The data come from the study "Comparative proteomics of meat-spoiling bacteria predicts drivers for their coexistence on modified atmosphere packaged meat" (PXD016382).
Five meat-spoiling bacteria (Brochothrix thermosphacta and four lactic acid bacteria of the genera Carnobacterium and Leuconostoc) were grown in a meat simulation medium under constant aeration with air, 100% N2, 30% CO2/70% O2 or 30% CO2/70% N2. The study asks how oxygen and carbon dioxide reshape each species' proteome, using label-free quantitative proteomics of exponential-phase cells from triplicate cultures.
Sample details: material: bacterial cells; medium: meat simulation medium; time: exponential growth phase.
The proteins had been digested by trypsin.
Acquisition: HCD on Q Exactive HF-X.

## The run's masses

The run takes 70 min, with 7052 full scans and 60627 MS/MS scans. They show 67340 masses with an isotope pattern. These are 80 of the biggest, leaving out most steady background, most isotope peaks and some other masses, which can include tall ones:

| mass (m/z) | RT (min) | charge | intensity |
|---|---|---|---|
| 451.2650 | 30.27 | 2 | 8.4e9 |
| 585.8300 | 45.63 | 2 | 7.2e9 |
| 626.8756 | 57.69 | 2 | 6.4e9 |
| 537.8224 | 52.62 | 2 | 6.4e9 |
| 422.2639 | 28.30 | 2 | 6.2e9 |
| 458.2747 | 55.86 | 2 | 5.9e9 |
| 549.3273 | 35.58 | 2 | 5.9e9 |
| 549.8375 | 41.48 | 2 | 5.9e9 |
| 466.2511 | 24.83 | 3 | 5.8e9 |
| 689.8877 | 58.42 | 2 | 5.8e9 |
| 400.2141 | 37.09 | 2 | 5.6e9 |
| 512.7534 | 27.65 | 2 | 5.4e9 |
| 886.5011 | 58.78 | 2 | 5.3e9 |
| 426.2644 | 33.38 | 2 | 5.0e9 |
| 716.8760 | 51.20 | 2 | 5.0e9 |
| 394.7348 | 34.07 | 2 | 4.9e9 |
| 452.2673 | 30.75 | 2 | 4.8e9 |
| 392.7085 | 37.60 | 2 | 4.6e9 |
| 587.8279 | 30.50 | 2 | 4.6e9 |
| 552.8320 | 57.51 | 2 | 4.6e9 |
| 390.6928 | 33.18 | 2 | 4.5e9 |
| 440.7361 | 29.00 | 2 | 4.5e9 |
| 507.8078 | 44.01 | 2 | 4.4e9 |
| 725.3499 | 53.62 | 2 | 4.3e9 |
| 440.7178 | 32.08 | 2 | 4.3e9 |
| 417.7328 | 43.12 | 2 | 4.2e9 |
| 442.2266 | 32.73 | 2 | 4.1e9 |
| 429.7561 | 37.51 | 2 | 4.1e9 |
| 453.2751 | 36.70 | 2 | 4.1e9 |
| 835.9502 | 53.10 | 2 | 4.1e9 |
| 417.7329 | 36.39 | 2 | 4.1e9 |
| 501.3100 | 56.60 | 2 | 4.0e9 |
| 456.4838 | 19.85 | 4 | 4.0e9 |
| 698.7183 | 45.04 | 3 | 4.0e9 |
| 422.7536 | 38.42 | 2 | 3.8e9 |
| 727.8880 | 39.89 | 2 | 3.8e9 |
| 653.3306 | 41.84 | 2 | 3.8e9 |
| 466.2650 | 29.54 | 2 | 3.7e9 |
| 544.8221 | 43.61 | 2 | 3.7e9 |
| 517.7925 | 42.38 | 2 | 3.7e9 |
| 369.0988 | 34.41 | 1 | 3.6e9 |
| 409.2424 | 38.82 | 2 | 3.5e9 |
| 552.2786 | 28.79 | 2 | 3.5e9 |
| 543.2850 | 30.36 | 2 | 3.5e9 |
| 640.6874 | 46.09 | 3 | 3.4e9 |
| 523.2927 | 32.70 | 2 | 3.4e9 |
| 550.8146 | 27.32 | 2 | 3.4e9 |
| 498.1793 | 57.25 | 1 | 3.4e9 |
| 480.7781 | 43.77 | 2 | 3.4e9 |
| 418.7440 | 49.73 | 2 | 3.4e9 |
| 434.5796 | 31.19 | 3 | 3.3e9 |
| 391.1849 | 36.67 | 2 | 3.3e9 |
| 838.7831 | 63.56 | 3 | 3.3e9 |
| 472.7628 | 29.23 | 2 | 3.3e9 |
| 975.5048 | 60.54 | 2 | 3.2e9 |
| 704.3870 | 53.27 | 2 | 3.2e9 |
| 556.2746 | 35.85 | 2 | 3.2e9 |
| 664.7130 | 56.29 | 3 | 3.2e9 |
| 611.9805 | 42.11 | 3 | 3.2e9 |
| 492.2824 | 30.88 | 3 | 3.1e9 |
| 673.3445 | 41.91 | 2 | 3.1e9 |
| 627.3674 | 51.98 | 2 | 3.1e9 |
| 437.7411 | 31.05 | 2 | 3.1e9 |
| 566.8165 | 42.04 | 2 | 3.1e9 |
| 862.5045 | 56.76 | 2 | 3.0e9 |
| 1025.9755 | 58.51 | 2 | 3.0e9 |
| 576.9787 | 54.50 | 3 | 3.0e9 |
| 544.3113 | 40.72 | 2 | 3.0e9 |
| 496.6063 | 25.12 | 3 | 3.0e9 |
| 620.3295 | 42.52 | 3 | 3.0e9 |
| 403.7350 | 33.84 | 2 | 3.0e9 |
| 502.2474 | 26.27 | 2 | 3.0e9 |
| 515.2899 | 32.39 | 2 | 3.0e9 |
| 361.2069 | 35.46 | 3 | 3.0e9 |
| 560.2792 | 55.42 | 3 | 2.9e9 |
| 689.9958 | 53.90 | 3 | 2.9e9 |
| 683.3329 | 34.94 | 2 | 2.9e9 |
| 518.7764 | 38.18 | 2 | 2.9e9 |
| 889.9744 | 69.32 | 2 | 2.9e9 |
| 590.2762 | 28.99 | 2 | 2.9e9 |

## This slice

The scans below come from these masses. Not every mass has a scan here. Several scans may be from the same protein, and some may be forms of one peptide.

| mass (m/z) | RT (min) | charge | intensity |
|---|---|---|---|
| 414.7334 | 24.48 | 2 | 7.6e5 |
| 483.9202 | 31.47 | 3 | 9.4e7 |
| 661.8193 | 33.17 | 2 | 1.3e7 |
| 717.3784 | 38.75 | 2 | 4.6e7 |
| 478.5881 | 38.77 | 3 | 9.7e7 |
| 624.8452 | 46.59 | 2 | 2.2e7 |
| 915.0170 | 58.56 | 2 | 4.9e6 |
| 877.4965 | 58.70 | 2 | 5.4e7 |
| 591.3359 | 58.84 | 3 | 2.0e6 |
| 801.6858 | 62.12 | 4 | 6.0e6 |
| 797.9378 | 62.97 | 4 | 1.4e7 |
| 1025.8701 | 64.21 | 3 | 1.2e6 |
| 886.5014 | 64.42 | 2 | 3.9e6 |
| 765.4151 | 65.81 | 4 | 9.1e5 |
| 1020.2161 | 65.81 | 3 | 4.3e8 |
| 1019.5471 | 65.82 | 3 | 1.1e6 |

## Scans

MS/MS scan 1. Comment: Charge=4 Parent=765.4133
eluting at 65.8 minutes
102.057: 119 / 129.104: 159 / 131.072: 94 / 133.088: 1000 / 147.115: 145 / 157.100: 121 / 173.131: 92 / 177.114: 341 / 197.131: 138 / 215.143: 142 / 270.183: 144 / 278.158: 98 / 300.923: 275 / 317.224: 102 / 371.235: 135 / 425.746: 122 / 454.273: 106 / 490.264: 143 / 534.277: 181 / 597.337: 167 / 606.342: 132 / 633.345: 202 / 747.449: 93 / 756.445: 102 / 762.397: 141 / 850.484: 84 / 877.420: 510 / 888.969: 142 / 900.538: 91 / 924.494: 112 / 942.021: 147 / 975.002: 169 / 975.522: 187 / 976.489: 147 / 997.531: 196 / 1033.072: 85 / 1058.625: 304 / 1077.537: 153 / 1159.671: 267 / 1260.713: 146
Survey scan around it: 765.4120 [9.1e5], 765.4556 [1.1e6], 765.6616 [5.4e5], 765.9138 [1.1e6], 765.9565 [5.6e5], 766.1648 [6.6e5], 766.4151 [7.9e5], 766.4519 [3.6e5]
Peptide call: VPVIDGSVTELTATLEKEVTVDEVNAAMK - 0.90
Annotated peaks: {"102.06": "imm. E", "129.10": "y1-H2O", "147.12": "y1", "197.13": "b2", "278.16": "y2", "534.28": "y5", "633.35": "y6", "762.40": "y7", "850.48": "b9-H2O", "877.42": "y8", "888.97": "y16++", "924.49": "y17++", "942.02": "b18++", "975.00": "y18++", "976.49": "y9", "997.53": "b10", "1033.07": "b20-H2O++", "1077.54": "y10"}
Probably co-isolated: GVLTTGTEIEIVGLK, charge 2, m/z 765.46; its peaks: b2 157.10, b3 270.18, y3 317.22, b4 371.24, y10 1058.63, y11 1159.67, y12 1260.71

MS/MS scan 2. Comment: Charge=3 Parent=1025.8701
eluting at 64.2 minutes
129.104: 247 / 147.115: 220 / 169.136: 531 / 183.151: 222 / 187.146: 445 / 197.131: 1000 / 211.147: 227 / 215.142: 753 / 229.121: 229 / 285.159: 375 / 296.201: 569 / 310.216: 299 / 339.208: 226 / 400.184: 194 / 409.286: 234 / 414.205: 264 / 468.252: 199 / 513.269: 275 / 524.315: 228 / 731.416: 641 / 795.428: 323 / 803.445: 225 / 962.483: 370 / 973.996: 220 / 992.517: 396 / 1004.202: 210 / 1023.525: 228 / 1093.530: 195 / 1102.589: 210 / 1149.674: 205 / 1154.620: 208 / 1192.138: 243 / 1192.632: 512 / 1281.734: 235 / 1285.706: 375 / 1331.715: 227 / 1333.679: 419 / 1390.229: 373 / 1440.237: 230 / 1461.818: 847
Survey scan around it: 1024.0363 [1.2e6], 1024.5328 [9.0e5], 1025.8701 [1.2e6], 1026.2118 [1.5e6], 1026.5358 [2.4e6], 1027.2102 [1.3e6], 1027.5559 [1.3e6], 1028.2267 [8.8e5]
Peptide call: VPVIDGSVTELTATLEKEVTVDEVNAAM[Oxidation]K via the M+1 peak - 0.60
Annotated peaks: {"129.10": "y1-H2O", "147.12": "y1", "169.14": "a2", "197.13": "b2", "285.16": "internal-VNA", "296.20": "b3", "310.22": "internal-PVI", "409.29": "b4", "414.21": "internal-EVNA", "524.32": "b5", "974.00": "y18-H2O++", "992.52": "y28+++", "1093.53": "y10", "1333.68": "y25++", "1390.23": "y26++"}

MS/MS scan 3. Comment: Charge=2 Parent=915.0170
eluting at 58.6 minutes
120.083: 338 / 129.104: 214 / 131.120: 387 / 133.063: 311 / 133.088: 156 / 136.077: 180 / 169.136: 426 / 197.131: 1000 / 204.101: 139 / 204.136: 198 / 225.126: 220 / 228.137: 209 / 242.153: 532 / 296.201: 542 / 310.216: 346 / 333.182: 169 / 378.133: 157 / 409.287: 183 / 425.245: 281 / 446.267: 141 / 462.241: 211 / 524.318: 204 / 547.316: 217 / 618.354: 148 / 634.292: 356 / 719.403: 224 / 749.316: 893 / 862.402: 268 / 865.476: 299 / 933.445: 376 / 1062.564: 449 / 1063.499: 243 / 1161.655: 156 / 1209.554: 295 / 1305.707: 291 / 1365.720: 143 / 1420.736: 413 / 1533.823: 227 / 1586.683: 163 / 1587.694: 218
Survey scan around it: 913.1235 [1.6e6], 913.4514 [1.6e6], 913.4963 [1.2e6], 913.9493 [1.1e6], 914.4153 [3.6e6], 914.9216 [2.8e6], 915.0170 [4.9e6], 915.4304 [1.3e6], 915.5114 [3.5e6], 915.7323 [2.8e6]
Peptide call: VPVIDGSVTELTATLE[Carbamidomethyl]K - 0.25; or VPVIDGSVTELTATLEK[Carbamidomethyl] - 0.15
The fragments leave the site open.
Annotated peaks under the best match: {"129.10": "y1-H2O", "169.14": "a2", "197.13": "b2", "296.20": "b3", "310.22": "internal-PVI", "333.18": "y2", "409.29": "b4", "425.25": "internal-PVID", "446.27": "y3", "524.32": "b5", "547.32": "y4", "618.35": "y5", "719.40": "y6", "865.48": "y16++", "1161.66": "y10", "1305.71": "y12", "1420.74": "y13", "1533.82": "y14"}

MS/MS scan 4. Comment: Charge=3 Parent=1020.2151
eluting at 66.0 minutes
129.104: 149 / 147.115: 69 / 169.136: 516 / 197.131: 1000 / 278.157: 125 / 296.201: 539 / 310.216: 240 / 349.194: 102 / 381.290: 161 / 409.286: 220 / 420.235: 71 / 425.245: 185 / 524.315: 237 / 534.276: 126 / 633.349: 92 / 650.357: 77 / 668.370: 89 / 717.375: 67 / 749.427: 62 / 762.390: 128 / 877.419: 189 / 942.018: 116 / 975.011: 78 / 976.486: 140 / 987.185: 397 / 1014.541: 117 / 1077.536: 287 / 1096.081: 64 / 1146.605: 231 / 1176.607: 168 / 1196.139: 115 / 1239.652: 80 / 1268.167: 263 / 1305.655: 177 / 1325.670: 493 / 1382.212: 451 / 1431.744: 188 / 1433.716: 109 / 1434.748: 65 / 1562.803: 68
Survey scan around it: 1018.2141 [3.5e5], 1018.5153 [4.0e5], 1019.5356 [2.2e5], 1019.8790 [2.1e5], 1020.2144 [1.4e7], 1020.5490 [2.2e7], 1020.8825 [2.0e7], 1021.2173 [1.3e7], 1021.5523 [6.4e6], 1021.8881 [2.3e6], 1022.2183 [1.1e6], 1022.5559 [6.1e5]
Same neutral mass as scan 1, at another charge and at about the same time. The peaks in common include that scan's y2, y5, y6, y7, y8, y9, y10 and y18++.
Peptide call: VPVIDGSVTELTATLEKEVTVDEVNAAMK - 0.99
Annotated peaks: {"129.10": "y1-H2O", "147.12": "y1", "169.14": "a2", "197.13": "b2", "278.16": "y2", "296.20": "b3", "310.22": "internal-PVI", "349.19": "y3", "381.29": "a4", "409.29": "b4", "420.24": "y4", "425.25": "internal-PVID", "524.32": "b5", "534.28": "y5", "633.35": "y6", "650.36": "b7-H2O", "668.37": "b7", "717.38": "y13++", "749.43": "b8-H2O", "762.39": "y7", "877.42": "y8", "942.02": "b18++", "975.01": "y18++", "976.49": "y9", "987.19": "y28+++", "1014.54": "p-NH3+++", "1077.54": "y10", "1096.08": "y20++", "1146.61": "y21++", "1176.61": "y11", "1196.14": "y22++", "1239.65": "y23++", "1268.17": "y24++", "1305.66": "y12", "1325.67": "y25++", "1382.21": "y26++", "1431.74": "y27++", "1562.80": "y14"}

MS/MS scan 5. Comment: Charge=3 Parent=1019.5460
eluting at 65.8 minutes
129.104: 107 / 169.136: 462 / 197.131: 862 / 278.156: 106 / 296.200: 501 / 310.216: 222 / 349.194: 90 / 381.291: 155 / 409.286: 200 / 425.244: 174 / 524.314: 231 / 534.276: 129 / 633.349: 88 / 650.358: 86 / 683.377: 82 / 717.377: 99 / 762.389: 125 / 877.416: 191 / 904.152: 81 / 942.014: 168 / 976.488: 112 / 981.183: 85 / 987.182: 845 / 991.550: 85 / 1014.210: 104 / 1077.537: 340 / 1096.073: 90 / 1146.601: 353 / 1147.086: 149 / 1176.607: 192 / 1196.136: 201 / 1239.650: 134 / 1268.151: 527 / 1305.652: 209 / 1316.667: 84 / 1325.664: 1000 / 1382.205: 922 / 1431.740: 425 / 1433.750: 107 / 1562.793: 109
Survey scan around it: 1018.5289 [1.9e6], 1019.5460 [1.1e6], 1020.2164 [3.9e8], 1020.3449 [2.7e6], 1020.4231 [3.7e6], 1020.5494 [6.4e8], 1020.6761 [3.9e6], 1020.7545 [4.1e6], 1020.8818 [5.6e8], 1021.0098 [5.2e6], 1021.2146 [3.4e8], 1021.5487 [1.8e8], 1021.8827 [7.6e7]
Peptide call: no peptide assigned

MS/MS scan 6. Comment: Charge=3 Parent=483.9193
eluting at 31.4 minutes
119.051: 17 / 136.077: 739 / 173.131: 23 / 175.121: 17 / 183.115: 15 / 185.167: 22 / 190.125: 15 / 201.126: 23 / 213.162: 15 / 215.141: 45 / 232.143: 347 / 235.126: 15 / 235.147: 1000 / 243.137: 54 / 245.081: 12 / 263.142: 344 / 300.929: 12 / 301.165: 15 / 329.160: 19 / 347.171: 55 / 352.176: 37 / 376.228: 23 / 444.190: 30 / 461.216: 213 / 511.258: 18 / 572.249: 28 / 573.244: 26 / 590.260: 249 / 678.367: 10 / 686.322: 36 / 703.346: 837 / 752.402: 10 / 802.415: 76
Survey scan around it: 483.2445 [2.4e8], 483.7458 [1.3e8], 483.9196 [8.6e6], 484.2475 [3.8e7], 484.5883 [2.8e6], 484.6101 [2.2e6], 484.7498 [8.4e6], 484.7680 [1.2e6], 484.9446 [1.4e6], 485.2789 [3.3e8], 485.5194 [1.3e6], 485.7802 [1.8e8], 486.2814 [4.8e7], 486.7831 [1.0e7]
Peptide call: EVTVDEVNAAM[Oxidation]KK - 0.60
Annotated peaks: {"201.13": "a2", "511.26": "y9++", "678.37": "y6"}

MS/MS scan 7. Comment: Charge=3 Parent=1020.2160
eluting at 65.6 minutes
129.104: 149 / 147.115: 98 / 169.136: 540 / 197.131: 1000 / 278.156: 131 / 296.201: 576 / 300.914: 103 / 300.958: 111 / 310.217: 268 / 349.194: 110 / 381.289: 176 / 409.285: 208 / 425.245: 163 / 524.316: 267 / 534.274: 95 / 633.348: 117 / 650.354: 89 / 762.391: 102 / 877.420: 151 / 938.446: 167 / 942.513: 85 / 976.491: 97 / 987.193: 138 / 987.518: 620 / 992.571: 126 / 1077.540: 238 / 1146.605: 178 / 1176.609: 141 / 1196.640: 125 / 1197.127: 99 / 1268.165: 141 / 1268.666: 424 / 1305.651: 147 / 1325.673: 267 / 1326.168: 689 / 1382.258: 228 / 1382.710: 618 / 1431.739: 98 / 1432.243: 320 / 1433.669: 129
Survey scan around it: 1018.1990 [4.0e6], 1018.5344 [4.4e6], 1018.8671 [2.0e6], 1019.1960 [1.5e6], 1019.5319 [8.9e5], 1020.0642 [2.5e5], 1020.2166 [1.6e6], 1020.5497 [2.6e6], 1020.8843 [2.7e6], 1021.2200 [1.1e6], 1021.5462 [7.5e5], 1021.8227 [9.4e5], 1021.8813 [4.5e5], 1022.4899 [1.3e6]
Same neutral mass as scan 1, in a different charge state and at about the same time. Recurring here: that scan's y1, y2, y5, y6, y7, y8, y9 and y10.
Peptide call: VPVIDGSVTELTATLEKEVTVDEVNAAMK - 0.99
Annotated peaks: {"129.10": "y1-H2O", "147.12": "y1", "169.14": "a2", "197.13": "b2", "278.16": "y2", "296.20": "b3", "310.22": "internal-PVI", "349.19": "y3", "381.29": "a4", "409.29": "b4", "425.25": "internal-PVID", "524.32": "b5", "534.27": "y5", "633.35": "y6", "650.35": "b7-H2O", "762.39": "y7", "877.42": "y8", "976.49": "y9", "987.19": "y28+++", "1077.54": "y10", "1146.61": "y21++", "1176.61": "y11", "1268.17": "y24++", "1305.65": "y12", "1325.67": "y25++", "1326.17": "y25++ M+1"}

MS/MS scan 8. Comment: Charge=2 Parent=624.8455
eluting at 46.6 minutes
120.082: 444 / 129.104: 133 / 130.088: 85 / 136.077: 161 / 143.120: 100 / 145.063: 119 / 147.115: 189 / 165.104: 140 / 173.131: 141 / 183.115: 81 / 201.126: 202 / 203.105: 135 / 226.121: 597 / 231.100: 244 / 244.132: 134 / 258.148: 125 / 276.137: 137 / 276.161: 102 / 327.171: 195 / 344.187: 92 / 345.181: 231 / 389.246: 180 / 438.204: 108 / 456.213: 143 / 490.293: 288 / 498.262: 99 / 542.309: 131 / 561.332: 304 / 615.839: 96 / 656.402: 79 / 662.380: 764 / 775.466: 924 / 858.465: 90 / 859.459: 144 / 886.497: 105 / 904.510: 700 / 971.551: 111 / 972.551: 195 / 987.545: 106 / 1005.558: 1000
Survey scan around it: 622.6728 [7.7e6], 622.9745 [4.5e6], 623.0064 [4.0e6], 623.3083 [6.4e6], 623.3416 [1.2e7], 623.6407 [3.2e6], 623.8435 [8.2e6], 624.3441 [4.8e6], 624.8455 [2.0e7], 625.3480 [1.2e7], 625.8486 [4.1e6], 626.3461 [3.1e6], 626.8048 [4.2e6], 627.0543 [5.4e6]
Peptide call: GSVTELTATLEK - 0.99
Annotated peaks: {"129.10": "y1-H2O", "130.09": "y1-NH3", "145.06": "b2", "147.12": "y1", "173.13": "internal-VT-CO", "183.12": "internal-VT-H2O", "201.13": "internal-VT", "203.11": "internal-TE-CO", "226.12": "b3-H2O", "231.10": "internal-TE", "244.13": "b3", "258.15": "y2-H2O", "276.16": "y2", "327.17": "b4-H2O", "344.19": "internal-TEL", "345.18": "b4", "389.25": "y3", "456.21": "b5-H2O", "490.29": "y4", "561.33": "y5", "615.84": "p-H2O++", "662.38": "y6", "775.47": "y7", "886.50": "y8-H2O", "904.51": "y8", "987.55": "y9-H2O", "1005.56": "y9"}

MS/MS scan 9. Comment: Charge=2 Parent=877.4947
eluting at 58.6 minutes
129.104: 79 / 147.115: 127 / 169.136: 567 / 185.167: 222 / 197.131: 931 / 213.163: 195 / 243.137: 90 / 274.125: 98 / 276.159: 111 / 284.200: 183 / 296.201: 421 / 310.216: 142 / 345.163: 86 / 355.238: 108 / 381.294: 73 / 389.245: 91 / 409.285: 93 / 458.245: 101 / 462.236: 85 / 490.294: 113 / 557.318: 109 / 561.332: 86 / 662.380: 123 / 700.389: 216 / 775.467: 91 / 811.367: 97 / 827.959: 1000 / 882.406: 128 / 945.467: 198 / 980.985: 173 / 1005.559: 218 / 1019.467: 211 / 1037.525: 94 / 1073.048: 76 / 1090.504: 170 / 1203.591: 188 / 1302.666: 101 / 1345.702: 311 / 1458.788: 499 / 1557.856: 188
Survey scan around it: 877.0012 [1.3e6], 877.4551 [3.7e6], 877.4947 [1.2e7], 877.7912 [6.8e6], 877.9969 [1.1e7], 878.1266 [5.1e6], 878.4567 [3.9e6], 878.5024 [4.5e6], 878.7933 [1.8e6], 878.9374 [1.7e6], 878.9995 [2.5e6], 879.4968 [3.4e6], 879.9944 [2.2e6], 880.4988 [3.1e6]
Peptide call: VPVIDGS[Dehydrated]VTELTATLEK - 0.45; or VPVID[Dehydrated]GSVTELTATLEK - 0.45
The fragments leave the site open.
Annotated peaks under the best match: {"129.10": "y1-H2O", "147.12": "y1", "169.14": "a2", "185.17": "internal-VI-CO", "197.13": "b2", "213.16": "internal-VI", "243.14": "internal-EL", "276.16": "y2", "296.20": "b3", "310.22": "internal-PVI", "381.29": "a4", "389.25": "y3", "409.29": "b4", "490.29": "y4", "561.33": "y5", "662.38": "y6", "775.47": "y7", "827.96": "y16++", "1005.56": "y9", "1345.70": "y13", "1458.79": "y14", "1557.86": "y15"}

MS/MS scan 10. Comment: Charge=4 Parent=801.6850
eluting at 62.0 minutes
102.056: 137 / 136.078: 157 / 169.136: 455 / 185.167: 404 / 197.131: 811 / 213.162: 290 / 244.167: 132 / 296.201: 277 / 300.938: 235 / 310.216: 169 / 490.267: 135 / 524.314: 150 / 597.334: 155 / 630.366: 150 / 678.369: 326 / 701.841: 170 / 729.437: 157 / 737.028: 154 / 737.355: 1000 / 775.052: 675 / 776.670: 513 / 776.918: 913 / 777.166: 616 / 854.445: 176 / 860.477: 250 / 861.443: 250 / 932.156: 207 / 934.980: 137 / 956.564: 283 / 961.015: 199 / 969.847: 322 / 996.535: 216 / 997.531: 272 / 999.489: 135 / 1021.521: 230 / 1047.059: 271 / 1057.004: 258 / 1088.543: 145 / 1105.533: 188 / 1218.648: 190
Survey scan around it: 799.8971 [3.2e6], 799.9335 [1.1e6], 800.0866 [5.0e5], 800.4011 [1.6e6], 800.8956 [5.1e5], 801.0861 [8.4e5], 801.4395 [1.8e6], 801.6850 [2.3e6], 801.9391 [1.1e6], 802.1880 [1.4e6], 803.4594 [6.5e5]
Peptide call: VPVIDGSVTELTATLEKEVTVDEVNAAM[Oxidation]KK via the M+1 peak - 0.90
Annotated peaks: {"102.06": "imm. E", "169.14": "a2", "197.13": "b2", "296.20": "b3", "310.22": "internal-PVI", "524.31": "b5", "678.37": "y6", "776.67": "y29++++", "776.92": "y29++++ M+1", "777.17": "y29++++ M+2", "932.16": "y26+++", "961.02": "y17++", "969.85": "y27+++", "996.54": "y18++", "997.53": "b10", "1021.52": "y9", "1047.06": "y19++", "1218.65": "y22++"}

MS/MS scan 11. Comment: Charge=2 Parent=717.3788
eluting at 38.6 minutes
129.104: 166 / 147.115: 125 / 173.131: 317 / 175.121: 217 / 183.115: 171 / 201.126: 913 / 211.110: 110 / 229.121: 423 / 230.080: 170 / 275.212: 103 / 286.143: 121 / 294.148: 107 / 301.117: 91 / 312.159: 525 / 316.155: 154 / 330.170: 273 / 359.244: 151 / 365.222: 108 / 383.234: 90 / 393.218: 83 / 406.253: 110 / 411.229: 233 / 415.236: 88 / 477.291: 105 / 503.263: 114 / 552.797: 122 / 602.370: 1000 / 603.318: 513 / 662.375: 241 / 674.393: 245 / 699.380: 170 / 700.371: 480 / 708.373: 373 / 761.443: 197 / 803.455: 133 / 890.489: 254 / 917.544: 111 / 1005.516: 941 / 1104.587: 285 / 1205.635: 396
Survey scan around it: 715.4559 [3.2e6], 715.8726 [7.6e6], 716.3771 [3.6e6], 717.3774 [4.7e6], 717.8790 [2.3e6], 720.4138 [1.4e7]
Peptide call: EVTVDEVNAAMKK - 0.99
Annotated peaks: {"129.10": "y1-H2O", "147.12": "y1", "201.13": "a2", "211.11": "b2-H2O", "229.12": "b2", "275.21": "y2", "312.16": "b3-H2O", "316.16": "internal-TVD", "330.17": "b3", "406.25": "y3", "411.23": "b4-H2O", "477.29": "y4", "503.26": "y9++", "552.80": "y10++", "603.32": "y11++", "662.38": "y6", "708.37": "p-H2O++", "761.44": "y7", "890.49": "y8", "1005.52": "y9", "1104.59": "y10", "1205.64": "y11"}

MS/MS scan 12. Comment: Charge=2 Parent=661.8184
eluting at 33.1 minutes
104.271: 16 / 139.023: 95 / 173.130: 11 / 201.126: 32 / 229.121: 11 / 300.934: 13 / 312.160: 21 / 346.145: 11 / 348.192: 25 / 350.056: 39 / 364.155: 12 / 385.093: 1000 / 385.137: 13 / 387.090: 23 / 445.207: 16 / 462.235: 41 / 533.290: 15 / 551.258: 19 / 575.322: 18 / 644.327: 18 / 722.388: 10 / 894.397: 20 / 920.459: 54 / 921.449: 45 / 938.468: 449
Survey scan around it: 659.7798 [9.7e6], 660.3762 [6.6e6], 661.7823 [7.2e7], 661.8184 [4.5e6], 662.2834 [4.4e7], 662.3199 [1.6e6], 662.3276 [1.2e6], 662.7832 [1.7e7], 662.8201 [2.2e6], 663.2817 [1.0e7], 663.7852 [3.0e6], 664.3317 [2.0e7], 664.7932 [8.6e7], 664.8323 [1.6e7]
Peptide call: not identified

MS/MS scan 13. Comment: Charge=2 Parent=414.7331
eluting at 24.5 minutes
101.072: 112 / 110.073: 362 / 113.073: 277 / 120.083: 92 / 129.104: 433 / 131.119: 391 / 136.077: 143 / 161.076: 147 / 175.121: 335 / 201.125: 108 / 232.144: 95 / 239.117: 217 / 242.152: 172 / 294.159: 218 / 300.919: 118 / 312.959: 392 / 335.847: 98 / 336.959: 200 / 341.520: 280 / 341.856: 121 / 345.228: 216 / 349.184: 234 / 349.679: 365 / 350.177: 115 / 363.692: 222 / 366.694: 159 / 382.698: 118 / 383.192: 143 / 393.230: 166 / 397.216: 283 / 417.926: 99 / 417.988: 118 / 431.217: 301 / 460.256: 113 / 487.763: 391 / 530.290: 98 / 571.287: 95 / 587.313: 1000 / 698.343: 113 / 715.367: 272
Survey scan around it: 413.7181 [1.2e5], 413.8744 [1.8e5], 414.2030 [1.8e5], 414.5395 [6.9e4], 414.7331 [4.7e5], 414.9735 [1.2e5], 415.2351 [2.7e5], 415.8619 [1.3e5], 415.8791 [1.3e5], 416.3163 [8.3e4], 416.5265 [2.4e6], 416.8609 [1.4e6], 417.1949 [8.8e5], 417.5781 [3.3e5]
Peptide call: LQGHAFR - 0.99
Annotated peaks: {"101.07": "imm. Q", "110.07": "imm. H", "120.08": "imm. F", "175.12": "y1", "242.15": "b2", "294.16": "y5++", "349.68": "y6-NH3++", "393.23": "y3", "530.29": "y4", "587.31": "y5", "698.34": "y6-NH3", "715.37": "y6"}

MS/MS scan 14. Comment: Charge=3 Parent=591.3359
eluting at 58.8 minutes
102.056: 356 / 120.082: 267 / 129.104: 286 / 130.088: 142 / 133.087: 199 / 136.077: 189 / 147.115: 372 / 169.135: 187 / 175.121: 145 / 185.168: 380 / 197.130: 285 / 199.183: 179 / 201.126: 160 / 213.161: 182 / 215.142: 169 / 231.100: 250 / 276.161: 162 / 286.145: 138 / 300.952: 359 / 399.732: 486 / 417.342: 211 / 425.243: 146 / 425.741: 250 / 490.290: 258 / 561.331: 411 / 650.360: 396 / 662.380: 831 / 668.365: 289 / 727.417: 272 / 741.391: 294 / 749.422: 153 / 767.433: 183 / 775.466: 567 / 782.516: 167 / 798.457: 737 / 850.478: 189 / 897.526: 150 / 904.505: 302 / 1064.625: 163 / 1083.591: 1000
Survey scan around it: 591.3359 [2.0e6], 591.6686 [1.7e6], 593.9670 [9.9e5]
Against scan 8, this peptide measures about 523.31 Da heavier. Shared peaks include that scan's y1, y2, y4, y5, y6, y7 and y8. Shifted by that mass: scan 8's b2 to 668.37 (b7 here), b3 to 767.43 (b8 here).
Peptide call: VPVIDGSVTELTATLEK - 0.99
Annotated peaks: {"102.06": "imm. E", "129.10": "y1-H2O", "130.09": "y1-NH3", "147.12": "y1", "169.14": "a2", "197.13": "b2", "276.16": "y2", "286.15": "internal-IDG", "425.24": "internal-PVID", "490.29": "y4", "561.33": "y5", "650.36": "b7-H2O", "662.38": "y6", "668.37": "b7", "749.42": "b8-H2O", "767.43": "b8", "775.47": "y7", "850.48": "b9-H2O", "904.51": "y8"}

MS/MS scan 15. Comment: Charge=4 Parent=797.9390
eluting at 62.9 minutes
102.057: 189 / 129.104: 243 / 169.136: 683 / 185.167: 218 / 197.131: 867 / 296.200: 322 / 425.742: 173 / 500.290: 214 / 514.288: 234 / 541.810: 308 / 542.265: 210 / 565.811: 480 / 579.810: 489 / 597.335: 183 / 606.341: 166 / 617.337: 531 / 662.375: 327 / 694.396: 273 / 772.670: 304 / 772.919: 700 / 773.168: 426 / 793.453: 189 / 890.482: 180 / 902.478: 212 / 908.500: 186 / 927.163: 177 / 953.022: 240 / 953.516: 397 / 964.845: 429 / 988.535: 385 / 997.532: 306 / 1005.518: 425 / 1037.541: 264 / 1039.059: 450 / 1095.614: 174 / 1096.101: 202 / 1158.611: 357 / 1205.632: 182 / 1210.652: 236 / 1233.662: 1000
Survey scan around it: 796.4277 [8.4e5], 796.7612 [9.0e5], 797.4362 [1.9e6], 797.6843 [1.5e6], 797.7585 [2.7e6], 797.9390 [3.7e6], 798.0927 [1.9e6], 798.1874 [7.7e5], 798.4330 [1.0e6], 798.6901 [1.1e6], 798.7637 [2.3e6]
Peptide call: VPVIDGSVTELTATLEKEVTVDEVNAAMKK via the M+2 peak - 0.90
Annotated peaks: {"102.06": "imm. E", "129.10": "y1-H2O", "169.14": "a2", "197.13": "b2", "296.20": "b3", "662.38": "y6", "772.67": "y29++++", "772.92": "y14-NH3++", "890.48": "y8", "953.02": "y17++", "953.52": "y17++ M+1", "988.54": "y18++", "997.53": "b10", "1005.52": "y9", "1039.06": "y19++", "1095.61": "y20++", "1205.63": "y11", "1210.65": "y22++"}

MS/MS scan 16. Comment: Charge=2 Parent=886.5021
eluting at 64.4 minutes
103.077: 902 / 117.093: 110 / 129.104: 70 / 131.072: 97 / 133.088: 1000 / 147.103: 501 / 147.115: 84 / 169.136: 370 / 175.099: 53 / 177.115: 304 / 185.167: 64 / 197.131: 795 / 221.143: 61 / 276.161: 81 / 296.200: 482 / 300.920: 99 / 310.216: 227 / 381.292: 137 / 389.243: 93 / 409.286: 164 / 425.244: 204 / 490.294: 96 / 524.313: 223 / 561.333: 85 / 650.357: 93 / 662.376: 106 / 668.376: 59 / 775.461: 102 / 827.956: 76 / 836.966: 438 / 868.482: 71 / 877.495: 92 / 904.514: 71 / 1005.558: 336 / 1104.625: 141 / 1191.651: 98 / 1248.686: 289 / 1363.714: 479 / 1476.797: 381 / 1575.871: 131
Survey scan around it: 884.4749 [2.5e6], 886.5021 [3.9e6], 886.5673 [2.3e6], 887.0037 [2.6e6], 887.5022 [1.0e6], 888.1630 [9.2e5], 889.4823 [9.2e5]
The same neutral mass as scan 14, at another charge, but 6 min later. Recurring here: that scan's b7, y1, y2, y4, y5, y6, y7 and y8.
Peptide call: VPVIDGSVTELTATLEK - 0.99
Annotated peaks: {"129.10": "y1-H2O", "147.12": "y1", "169.14": "a2", "197.13": "b2", "276.16": "y2", "296.20": "b3", "310.22": "internal-PVI", "381.29": "a4", "389.24": "y3", "409.29": "b4", "425.24": "internal-PVID", "490.29": "y4", "524.31": "b5", "561.33": "y5", "650.36": "b7-H2O", "662.38": "y6", "668.38": "b7", "775.46": "y7", "827.96": "y16-H2O++", "836.97": "y16++", "868.48": "b9", "877.50": "p-H2O++", "904.51": "y8", "1005.56": "y9", "1104.63": "y10", "1191.65": "y11", "1248.69": "y12", "1363.71": "y13", "1476.80": "y14", "1575.87": "y15"}

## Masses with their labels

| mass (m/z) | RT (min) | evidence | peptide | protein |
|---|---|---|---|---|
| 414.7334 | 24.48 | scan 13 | LQGHAFR | gap |
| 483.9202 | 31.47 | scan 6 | EVTVDEVNAAM[Oxidation]KK (uncertain) | gap, if the peptide is right |
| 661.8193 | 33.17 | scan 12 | unlabelled | - |
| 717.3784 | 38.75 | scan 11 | EVTVDEVNAAMKK | gap |
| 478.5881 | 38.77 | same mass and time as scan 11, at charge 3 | EVTVDEVNAAMKK | gap |
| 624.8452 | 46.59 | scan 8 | GSVTELTATLEK | gap |
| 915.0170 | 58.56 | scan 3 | VPVIDGSVTELTATLE[Carbamidomethyl]K (only a guess) | gap, if the peptide is right |
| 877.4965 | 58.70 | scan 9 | VPVIDGS[Dehydrated]VTELTATLEK (site uncertain) | gap |
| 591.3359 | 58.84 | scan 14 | VPVIDGSVTELTATLEK | gap |
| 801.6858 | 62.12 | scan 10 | VPVIDGSVTELTATLEKEVTVDEVNAAM[Oxidation]KK via the M+1 peak | gap |
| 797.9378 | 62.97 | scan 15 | VPVIDGSVTELTATLEKEVTVDEVNAAMKK via the M+2 peak | gap |
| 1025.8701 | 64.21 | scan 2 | VPVIDGSVTELTATLEKEVTVDEVNAAM[Oxidation]K via the M+1 peak (uncertain) | gap, if the peptide is right |
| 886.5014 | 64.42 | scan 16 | VPVIDGSVTELTATLEK | gap |
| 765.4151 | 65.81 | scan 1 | VPVIDGSVTELTATLEKEVTVDEVNAAMK | gap |
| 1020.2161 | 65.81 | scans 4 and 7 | VPVIDGSVTELTATLEKEVTVDEVNAAMK | gap |
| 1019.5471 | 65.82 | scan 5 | unlabelled | - |

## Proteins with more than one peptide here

- Scans 1, 4, 7, 8, 9, 10, 11, 13, 14, 15 and 16: 6 peptides of Glyceraldehyde-3-phosphate dehydrogenase (gap, A0AB35FY40). These scans cover residues 233-269 of its 338 residues. Scans 2, 3 and 6 may belong here too.